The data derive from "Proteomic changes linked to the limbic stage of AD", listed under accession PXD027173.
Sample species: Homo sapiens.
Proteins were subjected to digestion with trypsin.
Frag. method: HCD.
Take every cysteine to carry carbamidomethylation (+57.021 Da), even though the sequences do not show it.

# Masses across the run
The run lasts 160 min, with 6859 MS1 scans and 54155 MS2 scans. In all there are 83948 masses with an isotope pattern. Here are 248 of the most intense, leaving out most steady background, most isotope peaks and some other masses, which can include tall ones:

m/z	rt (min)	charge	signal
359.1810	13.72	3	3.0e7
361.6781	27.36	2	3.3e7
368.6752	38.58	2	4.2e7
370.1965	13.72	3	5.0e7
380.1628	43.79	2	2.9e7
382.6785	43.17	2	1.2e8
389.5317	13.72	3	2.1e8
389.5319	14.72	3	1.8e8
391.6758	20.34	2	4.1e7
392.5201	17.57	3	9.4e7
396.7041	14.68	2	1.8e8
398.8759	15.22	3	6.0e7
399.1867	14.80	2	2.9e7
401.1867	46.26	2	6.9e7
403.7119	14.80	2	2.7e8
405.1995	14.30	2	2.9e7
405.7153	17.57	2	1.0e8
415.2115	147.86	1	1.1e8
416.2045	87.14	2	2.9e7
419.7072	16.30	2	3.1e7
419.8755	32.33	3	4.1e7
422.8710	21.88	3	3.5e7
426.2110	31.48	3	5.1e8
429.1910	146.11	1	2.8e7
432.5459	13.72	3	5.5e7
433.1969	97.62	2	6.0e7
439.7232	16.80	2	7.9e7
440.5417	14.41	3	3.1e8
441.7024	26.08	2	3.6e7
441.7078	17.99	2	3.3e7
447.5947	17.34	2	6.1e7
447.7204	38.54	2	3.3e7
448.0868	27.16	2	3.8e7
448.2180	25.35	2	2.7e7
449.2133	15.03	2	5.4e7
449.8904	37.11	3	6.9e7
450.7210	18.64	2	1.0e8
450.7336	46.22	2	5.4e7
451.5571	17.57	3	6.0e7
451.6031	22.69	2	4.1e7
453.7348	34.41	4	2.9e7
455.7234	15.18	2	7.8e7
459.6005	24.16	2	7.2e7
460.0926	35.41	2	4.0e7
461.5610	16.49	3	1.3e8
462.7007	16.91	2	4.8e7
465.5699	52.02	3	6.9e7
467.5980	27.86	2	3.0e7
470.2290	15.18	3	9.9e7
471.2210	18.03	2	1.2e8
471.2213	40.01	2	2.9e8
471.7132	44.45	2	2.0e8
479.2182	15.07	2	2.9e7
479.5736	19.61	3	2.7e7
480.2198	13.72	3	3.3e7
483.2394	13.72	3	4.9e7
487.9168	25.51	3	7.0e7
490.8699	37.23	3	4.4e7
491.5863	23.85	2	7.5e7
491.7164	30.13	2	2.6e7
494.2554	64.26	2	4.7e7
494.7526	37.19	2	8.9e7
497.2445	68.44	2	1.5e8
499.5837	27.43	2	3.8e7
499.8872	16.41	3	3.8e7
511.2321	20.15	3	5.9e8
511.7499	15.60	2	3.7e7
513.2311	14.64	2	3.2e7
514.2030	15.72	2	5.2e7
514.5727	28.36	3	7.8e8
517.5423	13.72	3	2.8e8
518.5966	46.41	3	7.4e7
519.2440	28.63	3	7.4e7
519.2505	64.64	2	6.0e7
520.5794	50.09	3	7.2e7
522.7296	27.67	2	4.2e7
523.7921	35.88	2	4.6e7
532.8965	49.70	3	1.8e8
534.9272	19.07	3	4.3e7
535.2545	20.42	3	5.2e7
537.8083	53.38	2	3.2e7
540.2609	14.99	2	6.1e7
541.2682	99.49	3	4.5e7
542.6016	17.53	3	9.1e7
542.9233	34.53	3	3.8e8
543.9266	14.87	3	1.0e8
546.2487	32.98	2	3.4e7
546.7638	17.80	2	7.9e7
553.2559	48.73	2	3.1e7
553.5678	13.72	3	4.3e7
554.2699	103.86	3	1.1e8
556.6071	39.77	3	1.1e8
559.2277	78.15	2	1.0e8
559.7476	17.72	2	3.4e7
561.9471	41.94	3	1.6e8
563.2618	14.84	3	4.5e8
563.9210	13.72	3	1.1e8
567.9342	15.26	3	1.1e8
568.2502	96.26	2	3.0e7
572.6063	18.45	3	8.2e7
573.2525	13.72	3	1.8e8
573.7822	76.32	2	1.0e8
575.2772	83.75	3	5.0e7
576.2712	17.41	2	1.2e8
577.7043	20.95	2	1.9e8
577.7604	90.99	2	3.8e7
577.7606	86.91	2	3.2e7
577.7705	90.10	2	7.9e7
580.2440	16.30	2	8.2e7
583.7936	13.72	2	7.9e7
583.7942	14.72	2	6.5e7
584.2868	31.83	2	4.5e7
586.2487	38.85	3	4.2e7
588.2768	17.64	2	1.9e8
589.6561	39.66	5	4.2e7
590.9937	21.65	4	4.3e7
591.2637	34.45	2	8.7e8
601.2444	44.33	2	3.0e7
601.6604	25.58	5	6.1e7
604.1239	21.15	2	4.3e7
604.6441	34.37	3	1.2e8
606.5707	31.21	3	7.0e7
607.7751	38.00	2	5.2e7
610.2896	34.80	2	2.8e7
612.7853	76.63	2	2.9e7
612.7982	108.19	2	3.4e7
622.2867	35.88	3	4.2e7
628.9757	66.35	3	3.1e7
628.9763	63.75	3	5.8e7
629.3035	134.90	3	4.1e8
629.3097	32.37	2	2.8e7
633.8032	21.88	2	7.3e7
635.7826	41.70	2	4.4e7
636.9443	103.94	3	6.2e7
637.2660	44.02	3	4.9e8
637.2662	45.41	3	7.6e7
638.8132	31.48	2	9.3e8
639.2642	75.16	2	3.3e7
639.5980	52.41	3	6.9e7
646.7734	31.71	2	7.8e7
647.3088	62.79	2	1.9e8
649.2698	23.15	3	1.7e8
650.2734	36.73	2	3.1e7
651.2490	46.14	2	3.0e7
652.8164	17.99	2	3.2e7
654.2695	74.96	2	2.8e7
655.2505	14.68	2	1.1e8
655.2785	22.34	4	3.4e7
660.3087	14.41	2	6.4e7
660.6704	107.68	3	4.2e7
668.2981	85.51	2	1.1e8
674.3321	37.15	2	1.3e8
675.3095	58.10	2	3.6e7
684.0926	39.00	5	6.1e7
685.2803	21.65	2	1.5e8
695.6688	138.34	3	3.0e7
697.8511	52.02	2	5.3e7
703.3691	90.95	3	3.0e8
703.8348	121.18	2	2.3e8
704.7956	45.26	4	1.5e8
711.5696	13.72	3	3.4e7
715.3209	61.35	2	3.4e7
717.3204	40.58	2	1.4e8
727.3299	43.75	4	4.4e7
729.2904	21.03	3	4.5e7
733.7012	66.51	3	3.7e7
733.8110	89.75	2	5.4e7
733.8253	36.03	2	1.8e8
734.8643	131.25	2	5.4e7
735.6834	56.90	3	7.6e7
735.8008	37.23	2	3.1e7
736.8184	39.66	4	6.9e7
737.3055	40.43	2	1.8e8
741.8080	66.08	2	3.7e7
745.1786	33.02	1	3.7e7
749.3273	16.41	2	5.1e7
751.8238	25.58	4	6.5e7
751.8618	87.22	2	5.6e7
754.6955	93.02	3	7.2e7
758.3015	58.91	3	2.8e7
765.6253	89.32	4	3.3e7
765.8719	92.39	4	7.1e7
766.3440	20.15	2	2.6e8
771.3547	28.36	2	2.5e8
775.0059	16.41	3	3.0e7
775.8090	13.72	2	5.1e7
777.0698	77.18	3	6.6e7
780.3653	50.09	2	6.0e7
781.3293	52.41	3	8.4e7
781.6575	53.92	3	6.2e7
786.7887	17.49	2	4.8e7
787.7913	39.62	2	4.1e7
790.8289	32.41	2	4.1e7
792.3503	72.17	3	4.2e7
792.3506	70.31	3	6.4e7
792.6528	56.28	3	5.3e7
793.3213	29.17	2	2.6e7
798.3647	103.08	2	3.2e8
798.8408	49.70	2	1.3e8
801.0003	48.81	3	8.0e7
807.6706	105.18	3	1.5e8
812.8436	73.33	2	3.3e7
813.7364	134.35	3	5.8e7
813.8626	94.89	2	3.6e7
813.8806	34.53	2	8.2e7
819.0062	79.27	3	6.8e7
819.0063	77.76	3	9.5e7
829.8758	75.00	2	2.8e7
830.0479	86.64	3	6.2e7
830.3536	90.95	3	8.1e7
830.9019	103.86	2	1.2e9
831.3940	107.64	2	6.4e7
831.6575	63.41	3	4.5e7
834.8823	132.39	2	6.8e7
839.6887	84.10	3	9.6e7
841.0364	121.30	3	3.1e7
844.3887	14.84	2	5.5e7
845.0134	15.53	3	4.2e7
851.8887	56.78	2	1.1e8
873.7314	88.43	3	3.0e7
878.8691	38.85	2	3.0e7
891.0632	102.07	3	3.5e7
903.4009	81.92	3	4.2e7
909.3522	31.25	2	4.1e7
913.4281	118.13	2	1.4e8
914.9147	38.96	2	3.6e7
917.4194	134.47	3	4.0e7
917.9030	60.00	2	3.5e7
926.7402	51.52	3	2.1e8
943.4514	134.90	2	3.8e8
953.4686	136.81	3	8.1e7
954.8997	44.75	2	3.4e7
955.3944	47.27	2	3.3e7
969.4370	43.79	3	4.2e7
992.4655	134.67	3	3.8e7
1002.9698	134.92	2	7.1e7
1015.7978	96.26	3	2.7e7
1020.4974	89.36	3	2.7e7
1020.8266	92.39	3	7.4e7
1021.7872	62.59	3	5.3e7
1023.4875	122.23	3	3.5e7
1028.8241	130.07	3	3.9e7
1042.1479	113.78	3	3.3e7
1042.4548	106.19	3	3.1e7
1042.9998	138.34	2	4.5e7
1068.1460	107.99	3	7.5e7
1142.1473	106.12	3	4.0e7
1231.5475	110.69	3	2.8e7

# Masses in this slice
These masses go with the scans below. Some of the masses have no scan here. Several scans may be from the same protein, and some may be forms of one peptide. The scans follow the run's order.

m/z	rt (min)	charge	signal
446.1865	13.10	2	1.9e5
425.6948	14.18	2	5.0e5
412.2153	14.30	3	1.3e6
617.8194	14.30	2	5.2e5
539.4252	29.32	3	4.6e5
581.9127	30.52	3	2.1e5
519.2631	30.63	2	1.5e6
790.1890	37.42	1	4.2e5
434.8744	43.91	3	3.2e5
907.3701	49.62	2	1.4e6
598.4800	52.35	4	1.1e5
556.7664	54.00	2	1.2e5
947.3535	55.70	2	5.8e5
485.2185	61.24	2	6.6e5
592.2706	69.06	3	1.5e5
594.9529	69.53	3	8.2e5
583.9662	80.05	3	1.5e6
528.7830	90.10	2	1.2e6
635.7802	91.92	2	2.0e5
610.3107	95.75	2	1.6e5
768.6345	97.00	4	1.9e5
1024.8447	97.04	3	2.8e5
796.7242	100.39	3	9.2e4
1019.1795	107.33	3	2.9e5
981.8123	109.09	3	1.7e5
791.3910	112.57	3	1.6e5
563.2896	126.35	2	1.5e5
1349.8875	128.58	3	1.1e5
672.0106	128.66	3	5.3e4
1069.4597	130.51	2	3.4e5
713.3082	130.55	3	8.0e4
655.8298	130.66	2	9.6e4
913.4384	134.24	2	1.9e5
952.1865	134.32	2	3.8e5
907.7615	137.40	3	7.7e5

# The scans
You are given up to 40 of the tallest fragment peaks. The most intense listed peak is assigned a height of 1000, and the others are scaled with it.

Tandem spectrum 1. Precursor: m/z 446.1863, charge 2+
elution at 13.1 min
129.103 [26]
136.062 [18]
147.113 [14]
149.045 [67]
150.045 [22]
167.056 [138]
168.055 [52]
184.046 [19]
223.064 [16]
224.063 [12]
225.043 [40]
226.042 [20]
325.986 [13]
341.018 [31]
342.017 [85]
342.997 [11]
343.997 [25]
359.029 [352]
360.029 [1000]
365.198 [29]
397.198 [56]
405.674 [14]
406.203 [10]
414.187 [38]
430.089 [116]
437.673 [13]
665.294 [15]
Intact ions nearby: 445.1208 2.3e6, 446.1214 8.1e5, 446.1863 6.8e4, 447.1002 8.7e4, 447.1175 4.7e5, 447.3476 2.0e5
Interpreted peaks: 147.113 y1 +K; 129.103 y1-H2O; 665.294 y7-H3PO4; 397.198 precursor-H3PO4++; 414.187 precursor-CH4SO++; 437.673 precursor-NH3++
Peptide call: KM(+15.99)S(+79.97)SSGAK (0.35); alternatively KM(+15.99)SSS(+79.97)GAK (0.30); alternatively KM(+15.99)SS(+79.97)SGAK (0.25)
The site of the modification is ambiguous.

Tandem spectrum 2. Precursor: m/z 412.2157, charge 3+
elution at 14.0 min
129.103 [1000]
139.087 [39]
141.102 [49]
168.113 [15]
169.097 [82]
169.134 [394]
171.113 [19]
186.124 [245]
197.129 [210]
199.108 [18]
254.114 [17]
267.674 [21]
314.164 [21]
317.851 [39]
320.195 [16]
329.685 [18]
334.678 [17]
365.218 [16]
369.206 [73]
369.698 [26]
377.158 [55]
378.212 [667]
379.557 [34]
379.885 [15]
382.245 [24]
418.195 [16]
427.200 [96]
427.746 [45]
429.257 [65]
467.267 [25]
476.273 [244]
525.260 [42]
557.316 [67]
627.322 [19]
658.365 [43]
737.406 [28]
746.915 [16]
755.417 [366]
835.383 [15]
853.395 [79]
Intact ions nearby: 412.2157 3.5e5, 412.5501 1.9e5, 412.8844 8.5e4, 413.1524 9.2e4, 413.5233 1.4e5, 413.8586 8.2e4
Interpreted peaks: 853.395 y7; 427.200 y7++; 525.260 y9++ +PV; 186.124 b2 +GK; 382.245 b4 +PV; 129.103 y1-H2O; 429.257 y4-H3PO4; 557.316 y5-H3PO4; 658.365 y6-H3PO4; 329.685 y6-H3PO4++; 755.417 y7-H3PO4; 835.383 y7-H2O; 378.212 y7-H3PO4++; 418.195 y7-H2O++; 427.746 y8-H3PO4++; 476.273 y9-H3PO4++; 168.113 b2-H2O; 169.097 b2-NH3; 365.218 b4-NH3; 379.557 precursor-H3PO4+++; 169.134 PV-CO internal; 171.113 PT-CO internal; 197.129 PV internal; 199.108 PT internal
Peptide call: GKPVPTQGS(+79.97)RK (0.95); alternatively GKPVPT(+79.97)QGSRK (0.05)
The site of the modification is ambiguous.

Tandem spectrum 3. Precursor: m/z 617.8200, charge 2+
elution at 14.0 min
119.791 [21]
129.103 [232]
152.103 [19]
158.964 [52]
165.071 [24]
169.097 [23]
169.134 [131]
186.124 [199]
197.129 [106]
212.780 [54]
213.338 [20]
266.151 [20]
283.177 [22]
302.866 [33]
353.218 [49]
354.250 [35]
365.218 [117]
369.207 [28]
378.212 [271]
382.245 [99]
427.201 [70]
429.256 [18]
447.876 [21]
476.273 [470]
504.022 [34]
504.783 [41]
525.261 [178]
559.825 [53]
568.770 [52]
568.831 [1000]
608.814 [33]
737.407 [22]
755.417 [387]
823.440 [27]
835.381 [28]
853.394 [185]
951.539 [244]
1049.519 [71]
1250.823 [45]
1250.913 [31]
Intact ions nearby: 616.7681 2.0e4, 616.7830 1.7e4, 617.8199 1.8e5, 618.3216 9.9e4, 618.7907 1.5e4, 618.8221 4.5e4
The same neutral mass as scan 2, in a different charge state and at about the same time. The peaks in common include scan 2's b2, b4, y7, y7++ and y9++.
Interpreted peaks: 853.394 y7; 427.201 y7++; 1049.519 y9 +PV; 525.261 y9++; 186.124 b2 +GK; 283.177 b3 +P; 382.245 b4 +V; 129.103 y1-H2O; 429.256 y4-H3PO4; 755.417 y7-H3PO4; 835.381 y7-H2O; 378.212 y7-H3PO4++; 951.539 y9-H3PO4; 476.273 y9-H3PO4++; 169.097 b2-NH3; 266.151 b3-NH3; 365.218 b4-NH3; 354.250 a4; 568.831 precursor-H3PO4++; 608.814 precursor-H2O++; 169.134 PV-CO internal; 197.129 PV internal
Peptide call: GKPVPTQGS(+79.97)RK (0.85); alternatively GKPVPT(+79.97)QGSRK (0.05)
The site of the modification is ambiguous.

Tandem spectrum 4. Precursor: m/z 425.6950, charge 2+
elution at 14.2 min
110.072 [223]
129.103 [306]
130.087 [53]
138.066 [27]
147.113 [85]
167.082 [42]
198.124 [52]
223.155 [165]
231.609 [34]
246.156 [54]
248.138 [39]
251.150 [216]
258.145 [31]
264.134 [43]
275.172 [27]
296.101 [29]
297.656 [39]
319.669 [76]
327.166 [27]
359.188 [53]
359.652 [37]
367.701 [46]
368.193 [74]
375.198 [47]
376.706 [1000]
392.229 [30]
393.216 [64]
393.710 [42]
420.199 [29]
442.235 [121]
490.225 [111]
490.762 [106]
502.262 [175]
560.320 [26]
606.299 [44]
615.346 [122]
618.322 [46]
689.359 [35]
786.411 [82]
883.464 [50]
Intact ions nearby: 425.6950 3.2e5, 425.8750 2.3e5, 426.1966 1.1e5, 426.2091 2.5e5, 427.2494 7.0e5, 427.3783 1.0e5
Interpreted peaks: 147.113 y1 +K; 275.172 y2 +Q; 251.150 b2 +HL; 129.103 y1-H2O; 130.087 y1-NH3; 258.145 y2-NH3; 502.262 y5-H3PO4; 615.346 y6-H3PO4; 606.299 b6-H3PO4; 223.155 a2; 376.706 precursor-H3PO4++; 110.072 immonium H
Peptide call: HLS(+79.97)ASQK (0.65); alternatively HLSAS(+79.97)QK (0.30)
The site of the modification is ambiguous.

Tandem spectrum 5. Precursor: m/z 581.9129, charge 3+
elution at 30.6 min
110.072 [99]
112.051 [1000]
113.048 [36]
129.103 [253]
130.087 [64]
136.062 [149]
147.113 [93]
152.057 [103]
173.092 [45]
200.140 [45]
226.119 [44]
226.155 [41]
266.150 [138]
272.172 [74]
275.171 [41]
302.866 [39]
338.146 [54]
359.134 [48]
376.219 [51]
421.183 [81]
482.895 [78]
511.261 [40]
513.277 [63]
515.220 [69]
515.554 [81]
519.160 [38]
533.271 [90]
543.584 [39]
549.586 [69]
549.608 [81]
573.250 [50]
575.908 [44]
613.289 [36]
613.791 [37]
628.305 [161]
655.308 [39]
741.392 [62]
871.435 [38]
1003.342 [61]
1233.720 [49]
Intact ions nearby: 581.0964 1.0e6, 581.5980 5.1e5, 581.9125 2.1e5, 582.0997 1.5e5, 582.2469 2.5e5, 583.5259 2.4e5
Interpreted peaks: 147.113 y1 +K; 275.171 y3 +GA; 376.219 y4 +T; 513.277 y5 +H; 628.305 y6 +D; 741.392 y7 +I; 613.289 y11++; 515.220 y13+++ +HT(+79.97); 338.146 b3 +AEH; 519.160 b4 +T(+79.97); 1003.342 b8; 129.103 y1-H2O; 130.087 y1-NH3; 200.140 y2-H2O; 421.183 b4-H3PO4; 173.092 a2; 575.908 precursor-H2O+++; 110.072 immonium H; 515.554 y13+++ 13C; 613.791 y11++ 13C
Peptide call: AEHT(+79.97)PEEEIDHTGAK (0.99)

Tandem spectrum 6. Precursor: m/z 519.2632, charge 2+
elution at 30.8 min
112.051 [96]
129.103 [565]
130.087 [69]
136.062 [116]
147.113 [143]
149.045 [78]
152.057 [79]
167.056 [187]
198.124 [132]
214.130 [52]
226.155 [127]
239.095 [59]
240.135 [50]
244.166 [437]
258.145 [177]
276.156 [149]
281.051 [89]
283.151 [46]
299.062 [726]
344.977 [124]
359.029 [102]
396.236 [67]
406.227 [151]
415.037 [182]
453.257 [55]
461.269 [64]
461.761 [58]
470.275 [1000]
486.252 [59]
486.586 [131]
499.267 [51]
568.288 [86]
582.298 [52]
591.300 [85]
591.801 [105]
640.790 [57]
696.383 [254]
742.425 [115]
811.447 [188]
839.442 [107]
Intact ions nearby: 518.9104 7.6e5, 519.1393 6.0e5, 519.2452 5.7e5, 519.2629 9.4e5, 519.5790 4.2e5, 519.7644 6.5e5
Interpreted peaks: 147.113 y1 +K; 244.166 y2 +P; 742.425 y6; 129.103 y1-H2O; 130.087 y1-NH3; 226.155 y2-H2O; 811.447 y7-H3PO4; 406.227 y7-H3PO4++; 198.124 b2-H3PO4; 696.383 b6-H3PO4; 470.275 precursor-H3PO4++; 499.267 HTFL internal
Peptide call: KS(+79.97)HTFLPK (0.98)

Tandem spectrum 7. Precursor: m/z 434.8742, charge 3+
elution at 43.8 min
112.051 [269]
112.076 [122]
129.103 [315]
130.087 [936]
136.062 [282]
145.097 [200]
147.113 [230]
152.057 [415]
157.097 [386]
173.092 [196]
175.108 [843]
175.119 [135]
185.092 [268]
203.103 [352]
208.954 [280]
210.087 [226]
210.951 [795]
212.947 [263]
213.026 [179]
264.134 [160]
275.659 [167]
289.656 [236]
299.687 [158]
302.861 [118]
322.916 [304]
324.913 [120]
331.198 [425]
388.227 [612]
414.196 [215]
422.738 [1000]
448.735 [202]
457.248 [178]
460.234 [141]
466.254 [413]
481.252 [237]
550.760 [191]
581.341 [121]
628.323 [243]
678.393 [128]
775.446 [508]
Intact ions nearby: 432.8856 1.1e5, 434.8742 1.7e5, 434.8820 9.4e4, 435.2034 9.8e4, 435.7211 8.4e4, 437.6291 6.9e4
Interpreted peaks: 147.113 y1 +K; 331.198 y3 +PS; 581.341 y5 +HL; 678.393 y6 +P; 775.446 y7 +P; 388.227 y7++; 550.760 y10++ +ASS(+79.97); 203.103 b2 +TT; 129.103 y1-H2O; 130.087 y1-NH3; 157.097 y3-H2O++; 422.738 y8-H3PO4++; 466.254 y9-H3PO4++; 185.092 b2-H2O; 175.108 a2; 145.097 TA-CO internal; 173.092 TA internal
Peptide call: TTASS(+79.97)PPHLPSK (0.98)

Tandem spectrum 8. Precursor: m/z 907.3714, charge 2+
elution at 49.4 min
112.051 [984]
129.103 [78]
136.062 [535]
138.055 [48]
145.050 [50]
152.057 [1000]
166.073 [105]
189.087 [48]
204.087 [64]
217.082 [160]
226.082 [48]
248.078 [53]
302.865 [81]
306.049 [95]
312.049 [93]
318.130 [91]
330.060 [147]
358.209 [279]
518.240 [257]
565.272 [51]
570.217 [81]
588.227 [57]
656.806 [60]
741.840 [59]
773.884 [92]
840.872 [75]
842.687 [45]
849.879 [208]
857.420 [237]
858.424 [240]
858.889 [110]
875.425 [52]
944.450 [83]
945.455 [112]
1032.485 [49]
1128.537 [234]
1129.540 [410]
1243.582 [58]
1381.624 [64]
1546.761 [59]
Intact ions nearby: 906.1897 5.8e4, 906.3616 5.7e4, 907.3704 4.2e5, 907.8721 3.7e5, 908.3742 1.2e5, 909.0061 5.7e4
Interpreted peaks: 358.209 y3 +PNK; 518.240 y4 +C; 857.420 y7 +PEI; 944.450 y8 +S; 1128.537 y10 +PS; 217.082 b2 +SE; 318.130 b3 +T; 129.103 y1-H2O; 588.227 b6-H3PO4; 189.087 a2; 858.424 y7 13C
Peptide call: SETSS(+79.97)NPSSPEICPNK (0.50); alternatively SETS(+79.97)SNPSSPEICPNK (0.35)
The site of the modification is ambiguous.

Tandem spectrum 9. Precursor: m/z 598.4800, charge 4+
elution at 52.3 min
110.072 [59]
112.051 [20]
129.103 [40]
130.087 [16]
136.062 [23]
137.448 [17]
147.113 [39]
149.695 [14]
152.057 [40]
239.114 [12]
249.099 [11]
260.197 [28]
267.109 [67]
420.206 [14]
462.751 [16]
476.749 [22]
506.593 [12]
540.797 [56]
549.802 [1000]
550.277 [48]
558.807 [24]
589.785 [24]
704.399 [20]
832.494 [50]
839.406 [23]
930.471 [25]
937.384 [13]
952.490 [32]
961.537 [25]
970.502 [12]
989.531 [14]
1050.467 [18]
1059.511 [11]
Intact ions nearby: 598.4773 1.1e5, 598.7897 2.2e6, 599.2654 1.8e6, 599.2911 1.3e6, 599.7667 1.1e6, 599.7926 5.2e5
Interpreted peaks: -
Peptide call: unidentified

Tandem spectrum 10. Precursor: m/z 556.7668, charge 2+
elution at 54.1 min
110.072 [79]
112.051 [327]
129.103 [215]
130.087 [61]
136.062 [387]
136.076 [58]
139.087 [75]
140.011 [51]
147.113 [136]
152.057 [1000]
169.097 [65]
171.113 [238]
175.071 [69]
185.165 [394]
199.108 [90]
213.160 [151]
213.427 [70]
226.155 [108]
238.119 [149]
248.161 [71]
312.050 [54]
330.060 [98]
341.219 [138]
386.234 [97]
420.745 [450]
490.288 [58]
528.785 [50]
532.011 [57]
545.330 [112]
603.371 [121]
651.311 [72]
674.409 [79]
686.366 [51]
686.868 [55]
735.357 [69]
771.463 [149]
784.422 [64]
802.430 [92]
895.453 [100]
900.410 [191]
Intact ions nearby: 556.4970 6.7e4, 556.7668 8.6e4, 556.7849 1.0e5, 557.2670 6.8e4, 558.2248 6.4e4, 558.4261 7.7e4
Interpreted peaks: 147.113 y1 +K; 248.161 y2 +T; 490.288 y4 +IE; 603.371 y5 +L; 674.409 y6 +A; 771.463 y7 +P; 386.234 y7++; 175.071 b2 +SS; 129.103 y1-H2O; 130.087 y1-NH3; 420.745 y8-H3PO4++
Peptide call: SSS(+79.97)PALIETK (0.98)

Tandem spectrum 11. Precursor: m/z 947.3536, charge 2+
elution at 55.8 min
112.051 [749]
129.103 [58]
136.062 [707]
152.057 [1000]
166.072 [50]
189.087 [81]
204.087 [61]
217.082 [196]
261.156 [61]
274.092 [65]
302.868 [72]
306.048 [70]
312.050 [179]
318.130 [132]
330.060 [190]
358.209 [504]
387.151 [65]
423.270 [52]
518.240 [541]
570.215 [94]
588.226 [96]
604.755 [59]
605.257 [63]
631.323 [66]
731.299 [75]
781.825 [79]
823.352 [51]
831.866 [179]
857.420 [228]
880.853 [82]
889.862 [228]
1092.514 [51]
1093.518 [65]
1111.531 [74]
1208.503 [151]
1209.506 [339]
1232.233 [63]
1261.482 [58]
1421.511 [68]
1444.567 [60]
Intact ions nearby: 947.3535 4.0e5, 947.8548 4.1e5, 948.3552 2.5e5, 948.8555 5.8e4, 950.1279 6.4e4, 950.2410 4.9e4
Interpreted peaks: 261.156 y2 +NK; 358.209 y3 +P; 518.240 y4 +C; 631.323 y5 +I; 857.420 y7 +PE; 1208.503 y10 +PSS(+79.97); 604.755 y10++; 217.082 b2 +SE; 318.130 b3 +T; 129.103 y1-H2O; 387.151 b4-H2O; 588.226 b6-H3PO4; 189.087 a2; 605.257 y10++ 13C
Peptide call: SETSS(+79.97)NPSS(+79.97)PEICPNK (0.50); alternatively SETS(+79.97)SNPSS(+79.97)PEICPNK (0.30); alternatively SETSS(+79.97)NPS(+79.97)SPEICPNK (0.10); alternatively SETS(+79.97)SNPS(+79.97)SPEICPNK (0.05)
The site of the modification is ambiguous.

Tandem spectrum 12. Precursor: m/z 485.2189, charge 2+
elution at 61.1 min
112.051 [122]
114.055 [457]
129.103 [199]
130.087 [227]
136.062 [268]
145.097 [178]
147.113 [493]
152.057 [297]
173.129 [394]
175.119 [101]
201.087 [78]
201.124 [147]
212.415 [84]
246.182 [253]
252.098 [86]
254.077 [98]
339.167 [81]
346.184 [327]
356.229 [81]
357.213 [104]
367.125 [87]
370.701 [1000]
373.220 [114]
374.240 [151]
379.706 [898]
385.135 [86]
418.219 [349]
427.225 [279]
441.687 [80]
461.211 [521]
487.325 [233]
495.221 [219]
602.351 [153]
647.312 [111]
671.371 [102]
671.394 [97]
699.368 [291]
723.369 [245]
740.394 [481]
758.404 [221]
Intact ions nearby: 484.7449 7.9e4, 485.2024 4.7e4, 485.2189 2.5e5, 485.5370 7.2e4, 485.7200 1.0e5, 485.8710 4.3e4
Interpreted peaks: 147.113 y1 +K; 246.182 y2 +V; 374.240 y3 +Q; 487.325 y4 +I; 602.351 y5 +D; 114.055 b1 +(+42.01)-A; 201.087 b2 +S; 129.103 y1-H2O; 130.087 y1-NH3; 356.229 y3-H2O; 357.213 y3-NH3; 671.371 y6-H3PO4; 758.404 y7-H3PO4; 379.706 y7-H3PO4++; 385.135 b4-H3PO4
Peptide call: (+42.01)-ASS(+79.97)DIQVK (0.98)

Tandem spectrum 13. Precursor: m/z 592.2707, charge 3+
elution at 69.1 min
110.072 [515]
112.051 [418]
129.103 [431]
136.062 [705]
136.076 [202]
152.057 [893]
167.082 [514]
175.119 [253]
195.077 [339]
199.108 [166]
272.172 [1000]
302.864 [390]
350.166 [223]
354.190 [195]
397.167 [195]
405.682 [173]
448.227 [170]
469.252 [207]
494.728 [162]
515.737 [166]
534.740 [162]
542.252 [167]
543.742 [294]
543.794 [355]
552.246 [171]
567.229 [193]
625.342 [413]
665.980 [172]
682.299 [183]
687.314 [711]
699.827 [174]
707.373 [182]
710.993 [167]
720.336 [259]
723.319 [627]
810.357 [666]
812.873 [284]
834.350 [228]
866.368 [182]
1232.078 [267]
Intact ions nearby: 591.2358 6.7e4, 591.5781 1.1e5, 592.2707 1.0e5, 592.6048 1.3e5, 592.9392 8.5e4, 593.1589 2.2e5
Interpreted peaks: 175.119 y1 +R; 272.172 y2 +P; 567.229 y4 +NT(+79.97); 723.319 y6 +GV; 397.167 b3 +VCH; 682.299 b6 +LGD; 810.357 b7 +Q; 405.682 b7++; 469.252 y4-H3PO4; 625.342 y6-H3PO4; 834.350 y7-H2O; 110.072 immonium H
Peptide call: VCHLGDQLEGVNT(+79.97)PR (0.99)

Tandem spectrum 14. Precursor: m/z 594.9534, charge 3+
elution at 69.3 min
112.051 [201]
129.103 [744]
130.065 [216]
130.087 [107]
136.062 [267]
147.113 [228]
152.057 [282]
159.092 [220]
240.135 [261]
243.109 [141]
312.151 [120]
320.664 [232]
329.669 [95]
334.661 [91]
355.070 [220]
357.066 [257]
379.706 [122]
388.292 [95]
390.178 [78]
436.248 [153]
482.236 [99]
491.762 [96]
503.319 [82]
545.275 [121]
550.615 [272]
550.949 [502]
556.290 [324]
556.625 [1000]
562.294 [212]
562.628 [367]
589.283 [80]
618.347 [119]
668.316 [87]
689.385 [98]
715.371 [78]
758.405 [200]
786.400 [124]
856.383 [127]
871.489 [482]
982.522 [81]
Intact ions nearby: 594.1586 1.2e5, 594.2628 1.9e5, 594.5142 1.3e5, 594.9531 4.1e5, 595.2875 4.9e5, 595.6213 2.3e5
Interpreted peaks: 147.113 y1 +K; 388.292 y3 +LK; 503.319 y4 +D; 618.347 y5 +D; 689.385 y6 +A; 856.383 y7 +S(+79.97); 129.103 y1-H2O; 130.087 y1-NH3; 758.405 y7-H3PO4; 379.706 y7-H3PO4++; 871.489 y8-H3PO4; 436.248 y8-H3PO4++; 240.135 b2-H2O; 482.236 b4-H2O; 668.316 b5-H2O; 334.661 b5-H2O++; 562.294 precursor-H3PO4+++; 589.283 precursor-NH3+++; 556.290 QWQL internal; 159.092 immonium W; 562.628 precursor-H3PO4+++ 13C
Peptide call: EKNQWQLS(+79.97)ADDLKK (0.99)

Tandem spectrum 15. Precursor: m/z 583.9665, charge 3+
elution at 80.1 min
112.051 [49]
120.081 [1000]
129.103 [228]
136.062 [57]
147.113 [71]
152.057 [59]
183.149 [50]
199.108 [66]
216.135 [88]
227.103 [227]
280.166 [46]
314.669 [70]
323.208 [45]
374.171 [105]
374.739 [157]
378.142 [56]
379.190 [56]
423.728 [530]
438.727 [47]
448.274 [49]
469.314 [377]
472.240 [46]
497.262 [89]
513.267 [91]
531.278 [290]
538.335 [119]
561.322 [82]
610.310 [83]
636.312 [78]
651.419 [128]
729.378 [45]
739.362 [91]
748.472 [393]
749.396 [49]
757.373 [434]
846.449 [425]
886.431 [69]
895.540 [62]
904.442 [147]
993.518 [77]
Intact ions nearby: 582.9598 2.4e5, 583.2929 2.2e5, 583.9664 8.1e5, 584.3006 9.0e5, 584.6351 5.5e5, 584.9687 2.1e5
Interpreted peaks: 147.113 y1 +K; 469.314 y4 +PPK; 636.312 y5 +S(+79.97); 749.396 y6 +L; 846.449 y7 +P; 423.728 y7++; 993.518 y8 +F; 497.262 y8++; 610.310 y10++ +PE; 216.135 b2 +SK; 531.278 b5 +ESV; 314.669 b6++ +P; 757.373 b7 +E; 379.190 b7++; 904.442 b8 +F; 129.103 y1-H2O; 538.335 y5-H3PO4; 651.419 y6-H3PO4; 748.472 y7-H3PO4; 374.739 y7-H3PO4++; 895.540 y8-H3PO4; 448.274 y8-H3PO4++; 561.322 y10-H3PO4++; 199.108 b2-NH3; 513.267 b5-H2O; 739.362 b7-H2O; 886.431 b8-H2O; 729.378 a7; 227.103 PE internal; 323.208 PPK internal; 374.171 PEF internal; 378.142 PLS(+79.97) internal; 120.081 immonium F
Peptide call: SKESVPEFPLS(+79.97)PPKK (0.99)

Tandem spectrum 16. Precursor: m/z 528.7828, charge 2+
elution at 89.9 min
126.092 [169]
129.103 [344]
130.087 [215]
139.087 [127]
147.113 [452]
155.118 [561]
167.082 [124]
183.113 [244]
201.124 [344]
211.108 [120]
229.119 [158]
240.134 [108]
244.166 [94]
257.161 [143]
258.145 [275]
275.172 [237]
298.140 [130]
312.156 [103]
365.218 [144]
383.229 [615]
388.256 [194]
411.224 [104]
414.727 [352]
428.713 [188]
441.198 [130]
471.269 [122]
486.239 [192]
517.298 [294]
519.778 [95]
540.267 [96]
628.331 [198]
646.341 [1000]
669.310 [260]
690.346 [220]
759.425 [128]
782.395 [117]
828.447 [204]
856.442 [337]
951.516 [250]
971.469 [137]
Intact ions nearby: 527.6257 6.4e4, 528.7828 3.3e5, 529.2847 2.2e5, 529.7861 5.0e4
Interpreted peaks: 147.113 y1 +K; 275.172 y2 +Q; 388.256 y3 +I; 517.298 y4 +E; 646.341 y5 +E; 759.425 y6 +L; 828.447 y7 +S(-18.01); 414.727 y7++; 471.269 y8++ +L; 229.119 b2 +DL; 298.140 b3 +S(-18.01); 411.224 b4 +L; 540.267 b5 +E; 669.310 b6 +E; 782.395 b7 +I; 129.103 y1-H2O; 130.087 y1-NH3; 257.161 y2-H2O; 258.145 y2-NH3; 628.331 y5-H2O; 211.108 b2-H2O; 201.124 a2; 383.229 a4; 519.778 precursor-H2O++; 155.118 LS(-18.01)-CO internal; 183.113 LS(-18.01) internal; 312.156 S(-18.01)LE internal; 441.198 S(-18.01)LEE internal
Peptide call: DLS(-18.01)LEEIQK (0.90)

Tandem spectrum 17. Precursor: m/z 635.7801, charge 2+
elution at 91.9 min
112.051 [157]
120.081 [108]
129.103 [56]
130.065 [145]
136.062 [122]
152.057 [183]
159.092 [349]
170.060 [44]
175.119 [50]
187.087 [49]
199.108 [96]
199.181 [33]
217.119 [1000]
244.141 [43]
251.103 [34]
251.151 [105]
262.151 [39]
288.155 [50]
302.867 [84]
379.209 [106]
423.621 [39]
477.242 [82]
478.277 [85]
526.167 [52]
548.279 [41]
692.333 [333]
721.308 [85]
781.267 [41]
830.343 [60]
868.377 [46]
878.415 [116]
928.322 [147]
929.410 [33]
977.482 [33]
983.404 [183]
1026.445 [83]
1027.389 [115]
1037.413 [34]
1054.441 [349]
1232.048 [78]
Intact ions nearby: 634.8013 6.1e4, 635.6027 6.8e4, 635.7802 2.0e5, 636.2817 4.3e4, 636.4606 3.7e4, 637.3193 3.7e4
Interpreted peaks: 217.119 y2 +PT; 288.155 y3 +A; 251.151 b2 +LH; 379.209 b3 +Q; 478.277 b4 +V; 721.308 b5 +Y(+79.97); 868.377 b6 +F; 983.404 b7 +D; 1054.441 b8 +A; 199.108 y2-H2O; 1037.413 b8-NH3; 1026.445 a8; 120.081 immonium F
Peptide call: LHQVY(+79.97)FDAPT (0.99)

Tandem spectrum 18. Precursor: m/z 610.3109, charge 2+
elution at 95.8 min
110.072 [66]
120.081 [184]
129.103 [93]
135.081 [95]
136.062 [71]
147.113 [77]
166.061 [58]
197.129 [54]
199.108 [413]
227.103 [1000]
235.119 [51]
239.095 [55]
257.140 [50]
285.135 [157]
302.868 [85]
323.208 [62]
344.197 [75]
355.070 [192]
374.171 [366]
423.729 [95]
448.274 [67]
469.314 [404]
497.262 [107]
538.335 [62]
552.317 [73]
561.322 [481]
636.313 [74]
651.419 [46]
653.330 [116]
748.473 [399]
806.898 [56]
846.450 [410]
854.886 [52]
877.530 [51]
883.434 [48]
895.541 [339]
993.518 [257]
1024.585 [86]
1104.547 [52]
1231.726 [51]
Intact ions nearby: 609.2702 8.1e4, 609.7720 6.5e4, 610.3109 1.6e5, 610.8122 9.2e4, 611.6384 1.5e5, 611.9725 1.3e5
Compared with scan 15, this peptide measures about 530.27 Da lighter. Recurring here: scan 15's y1, y4, y5, y7, y7++, y8 and y8++. Moved by the same mass: that scan's b7 to 227.103 (b2 here), b8 to 374.171 (b3 here).
Interpreted peaks: 147.113 y1 +K; 469.314 y4 +PPK; 636.313 y5 +S(+79.97); 846.450 y7 +PL; 423.729 y7++; 993.518 y8 +F; 497.262 y8++; 227.103 b2 +PE; 374.171 b3 +F; 129.103 y1-H2O; 538.335 y5-H3PO4; 651.419 y6-H3PO4; 748.473 y7-H3PO4; 895.541 y8-H3PO4; 448.274 y8-H3PO4++; 1024.585 y9-H3PO4; 1104.547 y9-H2O; 653.330 b6-H3PO4; 199.108 a2; 561.322 precursor-H3PO4++; 323.208 PPK internal; 120.081 immonium F
Peptide call: PEFPLS(+79.97)PPKK (0.99)

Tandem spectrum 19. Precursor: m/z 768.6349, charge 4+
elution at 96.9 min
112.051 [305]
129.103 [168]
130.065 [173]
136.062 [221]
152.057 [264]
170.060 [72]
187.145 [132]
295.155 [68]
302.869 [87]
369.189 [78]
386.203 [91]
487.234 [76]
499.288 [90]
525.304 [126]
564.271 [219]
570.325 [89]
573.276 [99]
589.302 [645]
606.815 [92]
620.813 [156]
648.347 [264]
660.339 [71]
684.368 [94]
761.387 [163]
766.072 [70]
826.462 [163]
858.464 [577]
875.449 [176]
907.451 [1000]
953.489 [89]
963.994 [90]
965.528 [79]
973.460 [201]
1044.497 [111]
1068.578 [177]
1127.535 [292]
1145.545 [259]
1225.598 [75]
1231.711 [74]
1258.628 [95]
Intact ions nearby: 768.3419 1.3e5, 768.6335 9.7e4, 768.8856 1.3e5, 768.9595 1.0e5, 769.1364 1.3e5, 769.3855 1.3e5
Interpreted peaks: 589.302 y5; 295.155 y5++; 660.339 y6 +A; 761.387 y7 +T; 1068.578 y10 +PPL; 907.451 y16++; 963.994 y17++ +L; 386.203 b3 +KQE; 499.288 b4 +L; 570.325 b5 +A; 684.368 b6 +N; 973.460 b9 +SSD; 487.234 b9++; 1044.497 b10 +A; 1145.545 b11 +T; 573.276 b11++; 1258.628 b12 +L; 129.103 y1-H2O; 525.304 y5-CH4SO; 858.464 y16-H3PO4++; 875.449 y16-CH4SO++; 965.528 y18-H3PO4++; 1127.535 b11-H2O; 564.271 b11-H2O++; 620.813 b12-H2O++; 953.489 b18-H3PO4++; 369.189 PDR internal
Peptide call: KQELANSSDATLPDRPLS(+79.97)PPLTAPPTM(+15.99)K (0.90)

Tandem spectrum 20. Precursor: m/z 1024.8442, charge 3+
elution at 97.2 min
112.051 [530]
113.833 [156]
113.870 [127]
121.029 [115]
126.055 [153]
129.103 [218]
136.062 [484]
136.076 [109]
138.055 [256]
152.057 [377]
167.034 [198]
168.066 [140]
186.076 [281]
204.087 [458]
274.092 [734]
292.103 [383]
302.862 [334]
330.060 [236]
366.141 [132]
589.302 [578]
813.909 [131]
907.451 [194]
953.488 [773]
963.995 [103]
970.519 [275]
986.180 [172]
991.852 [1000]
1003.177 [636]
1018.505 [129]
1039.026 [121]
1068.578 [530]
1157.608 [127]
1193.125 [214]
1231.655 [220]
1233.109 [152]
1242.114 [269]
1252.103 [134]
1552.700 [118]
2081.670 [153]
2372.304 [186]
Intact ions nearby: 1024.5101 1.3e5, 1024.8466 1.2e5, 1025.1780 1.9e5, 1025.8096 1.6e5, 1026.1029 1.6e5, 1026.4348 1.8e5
Interpreted peaks: 589.302 y5; 1068.578 y10; 907.451 y16++; 963.995 y17++ +L; 813.909 b15++; 1242.114 b23++; 129.103 y1-H2O; 953.488 b18-H3PO4++; 1157.608 b22-H3PO4++; 1193.125 b23-H3PO4++; 1233.109 b23-H2O++; 991.852 precursor-H3PO4+++; 1003.177 precursor-CH4SO+++; 1018.505 precursor-H2O+++
Peptide call: KQELANSSDATLPDRPLS(+79.97)PPLTAPPTM(+15.99)K isolated at M+1 (0.55); alternatively something unlisted (0.45)

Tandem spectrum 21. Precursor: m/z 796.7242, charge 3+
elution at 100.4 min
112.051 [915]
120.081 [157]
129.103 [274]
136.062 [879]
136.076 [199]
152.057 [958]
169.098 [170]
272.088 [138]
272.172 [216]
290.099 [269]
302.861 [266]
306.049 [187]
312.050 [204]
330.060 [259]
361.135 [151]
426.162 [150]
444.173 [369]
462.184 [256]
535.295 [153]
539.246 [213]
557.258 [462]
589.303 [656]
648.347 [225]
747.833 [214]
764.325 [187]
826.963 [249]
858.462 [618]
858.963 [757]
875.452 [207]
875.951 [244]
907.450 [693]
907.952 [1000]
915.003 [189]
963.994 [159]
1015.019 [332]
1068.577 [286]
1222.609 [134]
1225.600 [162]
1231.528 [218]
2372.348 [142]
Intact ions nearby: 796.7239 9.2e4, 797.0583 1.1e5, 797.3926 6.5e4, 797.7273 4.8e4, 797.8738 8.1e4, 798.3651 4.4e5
Compared with scan 19, the neutral mass is about 683.36 Da lighter. Recurring here: that scan's y5, y10, y16++ and y17++. Shifted by that mass: scan 19's b9 to 290.099 (b3 here), b10 to 361.135 (b4 here), b11 to 462.184 (b5 here).
Interpreted peaks: 589.303 y5; 1068.577 y10; 907.450 y16++; 963.994 y17++ +L; 290.099 b3 +SSD; 361.135 b4 +A; 462.184 b5 +T; 129.103 y1-H2O; 858.462 y16-H3PO4++; 875.452 y16-CH4SO++; 915.003 y17-H3PO4++; 272.088 b3-H2O; 444.173 b5-H2O; 557.258 b6-H2O; 1222.609 b12-H3PO4; 858.963 y16-H3PO4++ 13C; 875.951 y16-CH4SO++ 13C; 907.952 y16++ 13C
Peptide call: SSDATLPDRPLS(+79.97)PPLTAPPTM(+15.99)K (0.85); alternatively something unlisted (0.15)

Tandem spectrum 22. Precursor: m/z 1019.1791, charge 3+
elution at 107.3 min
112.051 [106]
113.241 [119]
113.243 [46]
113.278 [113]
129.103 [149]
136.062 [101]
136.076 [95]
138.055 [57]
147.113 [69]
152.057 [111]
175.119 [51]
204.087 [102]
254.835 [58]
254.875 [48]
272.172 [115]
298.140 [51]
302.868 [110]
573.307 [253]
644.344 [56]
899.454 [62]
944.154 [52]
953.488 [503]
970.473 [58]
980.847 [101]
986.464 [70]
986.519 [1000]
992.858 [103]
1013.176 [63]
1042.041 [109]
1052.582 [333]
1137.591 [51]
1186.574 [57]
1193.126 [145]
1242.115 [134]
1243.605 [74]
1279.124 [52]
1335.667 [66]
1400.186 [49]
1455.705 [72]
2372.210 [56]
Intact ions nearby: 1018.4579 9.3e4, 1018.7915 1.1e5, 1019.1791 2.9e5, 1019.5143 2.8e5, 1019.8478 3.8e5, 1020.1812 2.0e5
Against scan 19, the neutral mass is about 16.00 Da lighter. Shifted by that mass, divided by the ion's charge: that scan's y5 to 573.307, y6 to 644.344, y10 to 1052.582, y16++ to 899.454.
Interpreted peaks: 147.113 y1 +K; 573.307 y5; 644.344 y6 +A; 1052.582 y10; 899.454 y16++; 1042.041 y19++ +ATL; 1186.574 y22++ +SSD; 1243.605 y23++ +N; 1279.124 y24++ +A; 1335.667 y25++ +L; 1400.186 y26++ +E; 1242.115 b23++; 129.103 y1-H2O; 1137.591 y22-H3PO4++; 1455.705 y27-NH3++; 953.488 b18-H3PO4++; 1193.126 b23-H3PO4++; 986.519 precursor-H3PO4+++; 1013.176 precursor-H2O+++
Peptide call: KQELANSSDATLPDRPLS(+79.97)PPLTAPPTMK (0.90)

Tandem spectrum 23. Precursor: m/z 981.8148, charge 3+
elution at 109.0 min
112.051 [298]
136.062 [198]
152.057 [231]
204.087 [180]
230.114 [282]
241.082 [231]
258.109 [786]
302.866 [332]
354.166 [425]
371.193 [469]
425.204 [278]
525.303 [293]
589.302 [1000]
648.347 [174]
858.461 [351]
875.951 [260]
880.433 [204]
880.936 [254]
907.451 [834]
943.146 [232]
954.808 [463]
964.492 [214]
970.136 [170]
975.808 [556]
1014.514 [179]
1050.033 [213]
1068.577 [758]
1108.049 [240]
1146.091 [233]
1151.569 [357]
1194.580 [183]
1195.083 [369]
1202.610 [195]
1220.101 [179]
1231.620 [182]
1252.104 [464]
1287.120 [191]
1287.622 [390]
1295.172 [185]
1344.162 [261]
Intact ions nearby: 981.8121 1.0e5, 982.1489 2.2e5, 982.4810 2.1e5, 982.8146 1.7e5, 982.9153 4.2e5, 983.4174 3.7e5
Against scan 19, this peptide measures about 128.09 Da lighter. Recurring here: that scan's y5, y10 and y16++. Shifted by that mass: that scan's b3 to 258.109 (b2 here), b4 to 371.193 (b3 here).
Interpreted peaks: 589.302 y5; 1068.577 y10; 907.451 y16++; 1014.514 y18++ +TL; 1050.033 y19++ +A; 1194.580 y22++ +SSD; 1287.120 y24++ +AN; 258.109 b2 +QE; 371.193 b3 +L; 525.303 y5-CH4SO; 858.461 y16-H3PO4++; 1202.610 y23-H3PO4++; 241.082 b2-NH3; 354.166 b3-NH3; 425.204 b4-NH3; 230.114 a2; 975.808 precursor-H2O+++; 1195.083 y22++ 13C; 1287.622 y24++ 13C
Peptide call: QELANSSDATLPDRPLS(+79.97)PPLTAPPTM(+15.99)K (0.90)

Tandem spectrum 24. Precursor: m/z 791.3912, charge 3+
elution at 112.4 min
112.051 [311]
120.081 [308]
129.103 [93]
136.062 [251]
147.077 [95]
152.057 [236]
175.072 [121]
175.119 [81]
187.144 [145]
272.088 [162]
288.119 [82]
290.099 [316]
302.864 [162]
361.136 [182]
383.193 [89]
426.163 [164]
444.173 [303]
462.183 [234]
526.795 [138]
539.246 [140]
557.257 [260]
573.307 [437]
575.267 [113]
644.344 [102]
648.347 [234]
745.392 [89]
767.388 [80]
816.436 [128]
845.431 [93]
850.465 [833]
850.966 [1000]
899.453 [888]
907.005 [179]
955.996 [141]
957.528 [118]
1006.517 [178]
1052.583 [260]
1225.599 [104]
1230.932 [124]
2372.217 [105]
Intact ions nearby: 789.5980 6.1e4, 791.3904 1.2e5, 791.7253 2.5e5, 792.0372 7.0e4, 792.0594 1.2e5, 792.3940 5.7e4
Relative to scan 21, the neutral mass is about 16.00 Da lighter. The peaks in common include scan 21's b3, b4 and b5. Shifted by that mass, divided by the ion's charge: scan 21's y5 to 573.307, y10 to 1052.583, y16++ to 899.453, y17++ to 955.996.
Interpreted peaks: 573.307 y5; 644.344 y6 +A; 745.392 y7 +T; 1052.583 y10 +PPL; 526.795 y10++; 899.453 y16++; 955.996 y17++ +L; 1006.517 y18++ +T; 175.072 b2 +SS; 290.099 b3 +D; 361.136 b4 +A; 462.183 b5 +T; 575.267 b6 +L; 129.103 y1-H2O; 850.465 y16-H3PO4++; 907.005 y17-H3PO4++; 957.528 y18-H3PO4++; 272.088 b3-H2O; 444.173 b5-H2O; 557.257 b6-H2O; 147.077 a2; 288.119 DAT internal; 850.966 y16-H3PO4++ 13C
Peptide call: SSDATLPDRPLS(+79.97)PPLTAPPTMK (0.90)

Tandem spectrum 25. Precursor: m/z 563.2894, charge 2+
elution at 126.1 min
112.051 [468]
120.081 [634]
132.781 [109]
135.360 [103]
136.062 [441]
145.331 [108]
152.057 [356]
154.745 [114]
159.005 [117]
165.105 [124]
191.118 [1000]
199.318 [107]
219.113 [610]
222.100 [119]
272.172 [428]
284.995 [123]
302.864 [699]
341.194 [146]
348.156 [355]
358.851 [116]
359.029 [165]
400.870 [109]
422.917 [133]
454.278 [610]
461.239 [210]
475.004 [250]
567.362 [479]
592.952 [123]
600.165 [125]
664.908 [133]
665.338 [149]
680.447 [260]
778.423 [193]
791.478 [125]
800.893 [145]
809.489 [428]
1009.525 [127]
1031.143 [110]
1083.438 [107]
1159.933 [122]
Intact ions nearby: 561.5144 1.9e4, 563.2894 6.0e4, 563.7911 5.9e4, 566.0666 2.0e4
Interpreted peaks: 272.172 y2 +PR; 665.338 y5 +ILS(+79.97); 778.423 y6 +L; 219.113 b2 +AF; 348.156 b3 +E; 461.239 b4 +L; 341.194 y3-H3PO4; 454.278 y4-H3PO4; 567.362 y5-H3PO4; 680.447 y6-H3PO4; 809.489 y7-H3PO4; 191.118 a2; 120.081 immonium F
Peptide call: AFELILS(+79.97)PR (0.99)

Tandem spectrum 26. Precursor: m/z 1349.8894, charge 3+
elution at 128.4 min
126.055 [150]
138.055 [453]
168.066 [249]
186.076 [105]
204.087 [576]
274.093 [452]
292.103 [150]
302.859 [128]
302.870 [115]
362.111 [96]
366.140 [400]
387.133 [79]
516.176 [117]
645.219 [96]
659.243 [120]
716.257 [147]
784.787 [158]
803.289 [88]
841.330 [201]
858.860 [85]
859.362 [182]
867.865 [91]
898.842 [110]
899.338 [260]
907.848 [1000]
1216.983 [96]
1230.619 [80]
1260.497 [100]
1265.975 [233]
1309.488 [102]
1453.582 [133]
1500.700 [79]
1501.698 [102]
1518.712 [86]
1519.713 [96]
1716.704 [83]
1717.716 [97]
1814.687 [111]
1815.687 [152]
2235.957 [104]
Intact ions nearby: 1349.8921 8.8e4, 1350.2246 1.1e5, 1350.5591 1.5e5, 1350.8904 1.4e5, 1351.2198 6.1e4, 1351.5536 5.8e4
Interpreted peaks: 1453.582 y13; 1814.687 y16 +PPS(+79.97); 907.848 y16++; 1518.712 b15; 1716.704 y16-H3PO4; 858.860 y16-H3PO4++; 898.842 y16-H2O++; 899.338 y16-NH3++; 1815.687 y32-H2O++; 1500.700 b15-H2O; 1501.698 b15-NH3; 362.111 PPS(+79.97) internal; 387.133 PCE internal; 516.176 PCEE internal; 645.219 PCEEE internal; 659.243 PPS(+79.97)PAE internal; 716.257 PCEEEA internal; 1519.713 b15 13C; 1717.716 y16-H3PO4 13C
Peptide call: AASGITNQMSIDELSPCEEEAPPS(+79.97)PAEDEHNQN(+0.98)GNLD (0.40); alternatively AASGITNQMSIDELSPCEEEAPPS(+79.97)PAEDEHN(+0.98)QNGNLD (0.05); alternatively AASGITNQMSIDELSPCEEEAPPS(+79.97)PAEDEHNQNGN(+0.98)LD (0.05); alternatively something unlisted (0.50)

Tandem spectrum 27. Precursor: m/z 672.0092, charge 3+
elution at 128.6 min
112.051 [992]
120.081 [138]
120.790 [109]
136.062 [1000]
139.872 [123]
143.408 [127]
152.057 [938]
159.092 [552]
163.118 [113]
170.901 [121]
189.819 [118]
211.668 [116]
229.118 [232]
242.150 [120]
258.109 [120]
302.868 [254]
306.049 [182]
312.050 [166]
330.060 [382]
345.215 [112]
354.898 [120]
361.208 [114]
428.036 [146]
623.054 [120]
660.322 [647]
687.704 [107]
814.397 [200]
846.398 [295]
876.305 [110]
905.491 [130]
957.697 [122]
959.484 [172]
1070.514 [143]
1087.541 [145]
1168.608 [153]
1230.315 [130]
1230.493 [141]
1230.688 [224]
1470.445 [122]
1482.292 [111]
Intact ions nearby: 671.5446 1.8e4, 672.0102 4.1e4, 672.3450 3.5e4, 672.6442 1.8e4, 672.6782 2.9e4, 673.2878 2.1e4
Interpreted peaks: 361.208 y3 +VDK; 660.322 y6 +PSD; 846.398 y7 +W; 959.484 y8 +L; 1087.541 y9 +Q; 229.118 b2 +VE; 814.397 b7; 1070.514 y9-NH3; 159.092 immonium W
Peptide call: VELSEQQLQLWPSDVDK (0.90)

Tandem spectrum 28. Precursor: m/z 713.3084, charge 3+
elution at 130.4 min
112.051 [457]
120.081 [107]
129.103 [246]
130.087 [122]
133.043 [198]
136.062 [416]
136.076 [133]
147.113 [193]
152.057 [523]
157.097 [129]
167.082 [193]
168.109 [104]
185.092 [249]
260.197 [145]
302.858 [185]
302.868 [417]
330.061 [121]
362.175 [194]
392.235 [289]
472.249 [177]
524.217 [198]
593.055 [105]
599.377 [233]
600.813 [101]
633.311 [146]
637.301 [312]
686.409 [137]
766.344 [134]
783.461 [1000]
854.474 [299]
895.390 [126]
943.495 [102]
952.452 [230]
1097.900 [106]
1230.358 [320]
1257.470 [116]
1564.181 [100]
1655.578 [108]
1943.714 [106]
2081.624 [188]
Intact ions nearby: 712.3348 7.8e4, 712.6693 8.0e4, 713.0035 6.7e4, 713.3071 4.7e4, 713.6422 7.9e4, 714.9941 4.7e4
Interpreted peaks: 147.113 y1 +K; 260.197 y2 +L; 599.377 y5 +PLE; 686.409 y6 +S; 783.461 y7 +P; 392.235 y7++; 943.495 y8 +C; 472.249 y8++; 129.103 y1-H2O; 130.087 y1-NH3; 167.082 b2-H3PO4; 524.217 b5-H3PO4; 637.301 b6-H3PO4; 766.344 b7-H3PO4; 895.390 b8-H3PO4; 1257.470 b11-H3PO4; 133.043 immonium C(cam)
Peptide call: S(+79.97)PPEMLEESDCPSPLELK (0.98)

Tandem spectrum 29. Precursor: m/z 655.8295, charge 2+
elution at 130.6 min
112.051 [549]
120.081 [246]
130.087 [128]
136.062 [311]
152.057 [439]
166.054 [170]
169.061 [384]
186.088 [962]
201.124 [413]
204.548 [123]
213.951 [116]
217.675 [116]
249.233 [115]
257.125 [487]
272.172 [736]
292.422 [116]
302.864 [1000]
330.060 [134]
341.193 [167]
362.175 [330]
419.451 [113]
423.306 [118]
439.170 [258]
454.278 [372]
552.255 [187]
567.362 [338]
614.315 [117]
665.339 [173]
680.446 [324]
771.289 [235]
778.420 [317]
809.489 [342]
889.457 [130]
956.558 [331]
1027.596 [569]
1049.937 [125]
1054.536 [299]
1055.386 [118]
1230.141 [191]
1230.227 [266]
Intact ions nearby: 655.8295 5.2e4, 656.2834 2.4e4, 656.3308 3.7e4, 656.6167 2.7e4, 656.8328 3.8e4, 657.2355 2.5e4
Compared with scan 25, the neutral mass is about 185.08 Da heavier. The peaks in common include scan 25's y2, y5 and y6.
Interpreted peaks: 272.172 y2 +PR; 439.170 y3 +S(+79.97); 552.255 y4 +L; 665.339 y5 +I; 778.420 y6 +L; 1054.536 y8 +FE; 186.088 b2 +GQ; 257.125 b3 +A; 341.193 y3-H3PO4; 454.278 y4-H3PO4; 567.362 y5-H3PO4; 680.446 y6-H3PO4; 809.489 y7-H3PO4; 889.457 y7-H2O; 956.558 y8-H3PO4; 1027.596 y9-H3PO4; 169.061 b2-NH3; 120.081 immonium F
Peptide call: GQAFELILS(+79.97)PR (0.99)

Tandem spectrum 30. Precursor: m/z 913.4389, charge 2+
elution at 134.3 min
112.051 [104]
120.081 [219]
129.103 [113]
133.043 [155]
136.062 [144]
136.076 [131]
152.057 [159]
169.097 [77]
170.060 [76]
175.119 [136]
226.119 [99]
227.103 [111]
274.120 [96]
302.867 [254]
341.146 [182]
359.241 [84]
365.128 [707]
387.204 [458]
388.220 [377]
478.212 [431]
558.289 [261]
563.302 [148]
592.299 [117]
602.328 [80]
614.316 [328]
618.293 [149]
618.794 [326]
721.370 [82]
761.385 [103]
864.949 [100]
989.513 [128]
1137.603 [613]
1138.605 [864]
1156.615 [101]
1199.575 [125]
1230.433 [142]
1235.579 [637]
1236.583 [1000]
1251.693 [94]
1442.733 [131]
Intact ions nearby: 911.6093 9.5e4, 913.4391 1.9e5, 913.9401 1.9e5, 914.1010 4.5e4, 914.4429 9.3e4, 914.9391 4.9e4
Interpreted peaks: 175.119 y1 +R; 359.241 y3 +AI; 602.328 y5 +NE; 1235.579 y10; 618.293 y10++; 365.128 b3 +GFC; 478.212 b4 +L; 1137.603 y10-H3PO4; 387.204 CLI internal; 120.081 immonium F; 133.043 immonium C(cam); 1138.605 y10-H3PO4 13C
Peptide call: GFCLIPQQS(+79.97)INEAIR (0.90)

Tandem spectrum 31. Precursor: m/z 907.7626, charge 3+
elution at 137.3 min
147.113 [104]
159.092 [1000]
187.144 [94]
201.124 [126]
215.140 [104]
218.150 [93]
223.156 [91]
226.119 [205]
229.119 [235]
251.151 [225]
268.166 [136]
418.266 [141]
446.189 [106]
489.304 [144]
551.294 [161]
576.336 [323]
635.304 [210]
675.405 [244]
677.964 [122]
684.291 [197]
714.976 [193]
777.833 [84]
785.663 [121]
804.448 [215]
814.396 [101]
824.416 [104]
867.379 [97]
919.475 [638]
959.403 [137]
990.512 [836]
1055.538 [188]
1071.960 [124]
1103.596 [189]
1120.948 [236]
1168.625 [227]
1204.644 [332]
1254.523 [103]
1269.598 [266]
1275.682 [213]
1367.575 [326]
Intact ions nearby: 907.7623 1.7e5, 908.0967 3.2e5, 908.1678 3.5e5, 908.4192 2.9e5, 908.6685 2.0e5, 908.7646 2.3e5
Compared with scan 27, the neutral mass is about 707.26 Da heavier. The peaks in common include that scan's b2 and b7. Shifted by that mass: scan 27's y6 to 1367.575 (y12 here).
Interpreted peaks: 446.189 y4; 1367.575 y12; 684.291 y12++; 229.119 b2 +VE; 814.396 b7; 1055.538 b9 +LQ; 1168.625 b10 +L; 1269.598 y12-H3PO4; 635.304 y12-H3PO4++; 201.124 a2; 159.092 immonium W
Peptide call: VELSEQQLQLWPSDVDKLS(+79.97)PTDN (0.85); alternatively VELSEQQLQLWPS(+79.97)DVDKLSPTDN (0.05)
The site of the modification is ambiguous.

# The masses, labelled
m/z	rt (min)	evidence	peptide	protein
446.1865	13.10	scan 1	KM(+15.99)S(+79.97)SSGAK (site uncertain)	CNP
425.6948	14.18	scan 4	HLS(+79.97)ASQK (site uncertain)	COX4I1
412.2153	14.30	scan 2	GKPVPTQGS(+79.97)RK (site uncertain)	CNP
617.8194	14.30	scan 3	GKPVPTQGS(+79.97)RK (site uncertain)	CNP
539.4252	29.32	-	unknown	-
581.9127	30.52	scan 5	AEHT(+79.97)PEEEIDHTGAK	HSPA4L
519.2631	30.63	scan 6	KS(+79.97)HTFLPK	CNP
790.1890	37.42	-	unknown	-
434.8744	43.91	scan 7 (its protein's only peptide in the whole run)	TTASS(+79.97)PPHLPSK	MINDY4 (rests on one peptide)
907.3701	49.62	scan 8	SETSS(+79.97)NPSSPEICPNK (site uncertain)	RAP1GAP2
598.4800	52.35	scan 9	unknown	-
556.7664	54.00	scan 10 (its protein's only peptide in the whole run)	SSS(+79.97)PALIETK	ADCY3 (rests on one peptide)
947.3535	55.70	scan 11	SETSS(+79.97)NPSS(+79.97)PEICPNK (site uncertain)	RAP1GAP2
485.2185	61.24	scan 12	(+42.01)-ASS(+79.97)DIQVK	STMN1
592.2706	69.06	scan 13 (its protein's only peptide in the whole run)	VCHLGDQLEGVNT(+79.97)PR	EXOC5 (rests on one peptide)
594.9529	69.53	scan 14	EKNQWQLS(+79.97)ADDLKK	CNP
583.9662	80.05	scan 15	SKESVPEFPLS(+79.97)PPKK	STMN1
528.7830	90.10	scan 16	DLS(-18.01)LEEIQK	STMN1 (or a close relative)
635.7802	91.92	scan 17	LHQVY(+79.97)FDAPT	SYP
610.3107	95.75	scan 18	PEFPLS(+79.97)PPKK	STMN1
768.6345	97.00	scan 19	KQELANSSDATLPDRPLS(+79.97)PPLTAPPTM(+15.99)K	RAP1GAP2
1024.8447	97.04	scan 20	KQELANSSDATLPDRPLS(+79.97)PPLTAPPTM(+15.99)K isolated at M+1 (uncertain)	RAP1GAP2, if the peptide is right
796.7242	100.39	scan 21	SSDATLPDRPLS(+79.97)PPLTAPPTM(+15.99)K	RAP1GAP2
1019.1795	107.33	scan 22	KQELANSSDATLPDRPLS(+79.97)PPLTAPPTMK	RAP1GAP2
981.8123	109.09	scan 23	QELANSSDATLPDRPLS(+79.97)PPLTAPPTM(+15.99)K	RAP1GAP2
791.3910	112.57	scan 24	SSDATLPDRPLS(+79.97)PPLTAPPTMK	RAP1GAP2
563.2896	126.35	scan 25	AFELILS(+79.97)PR	STMN1
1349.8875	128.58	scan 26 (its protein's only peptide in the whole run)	AASGITNQMSIDELSPCEEEAPPS(+79.97)PAEDEHNQN(+0.98)GNLD (only a guess)	PDE1B, if the peptide is right (rests on one peptide)
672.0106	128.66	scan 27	VELSEQQLQLWPSDVDK	CNP
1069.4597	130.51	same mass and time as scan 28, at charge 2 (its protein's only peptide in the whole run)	S(+79.97)PPEMLEESDCPSPLELK	PDE1B (rests on one peptide)
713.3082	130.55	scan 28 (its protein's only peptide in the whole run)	S(+79.97)PPEMLEESDCPSPLELK	PDE1B (rests on one peptide)
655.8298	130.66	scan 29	GQAFELILS(+79.97)PR	STMN1
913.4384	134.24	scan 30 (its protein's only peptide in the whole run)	GFCLIPQQS(+79.97)INEAIR	GRIA1 (rests on one peptide)
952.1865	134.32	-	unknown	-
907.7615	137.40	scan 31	VELSEQQLQLWPSDVDKLS(+79.97)PTDN (site uncertain)	CNP

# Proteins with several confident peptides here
- Scans 1, 2, 3, 6, 14, 27 and 31: 6 peptides of 2',3'-cyclic-nucleotide 3'-phosphodiesterase (CNP, P09543). These scans cover residues 8-15, 20-27, 163-176, 300-322 and 401-411 of its 421 residues.
- Scans 8, 11, 19, 21, 22, 23 and 24: 4 peptides of Rap1 GTPase-activating protein 2 (RAP1GAP2, Q684P5). These scans cover residues 28-55 and 605-620 of its 730 residues. Scan 20 may belong here too.
- Scans 12, 15, 16, 18, 25 and 29: 6 peptides of Stathmin (STMN1, P16949). These scans cover residues 2-9, 17-42 and 44-52 of its 149 residues. 1 of the peptides could also come from a close relative.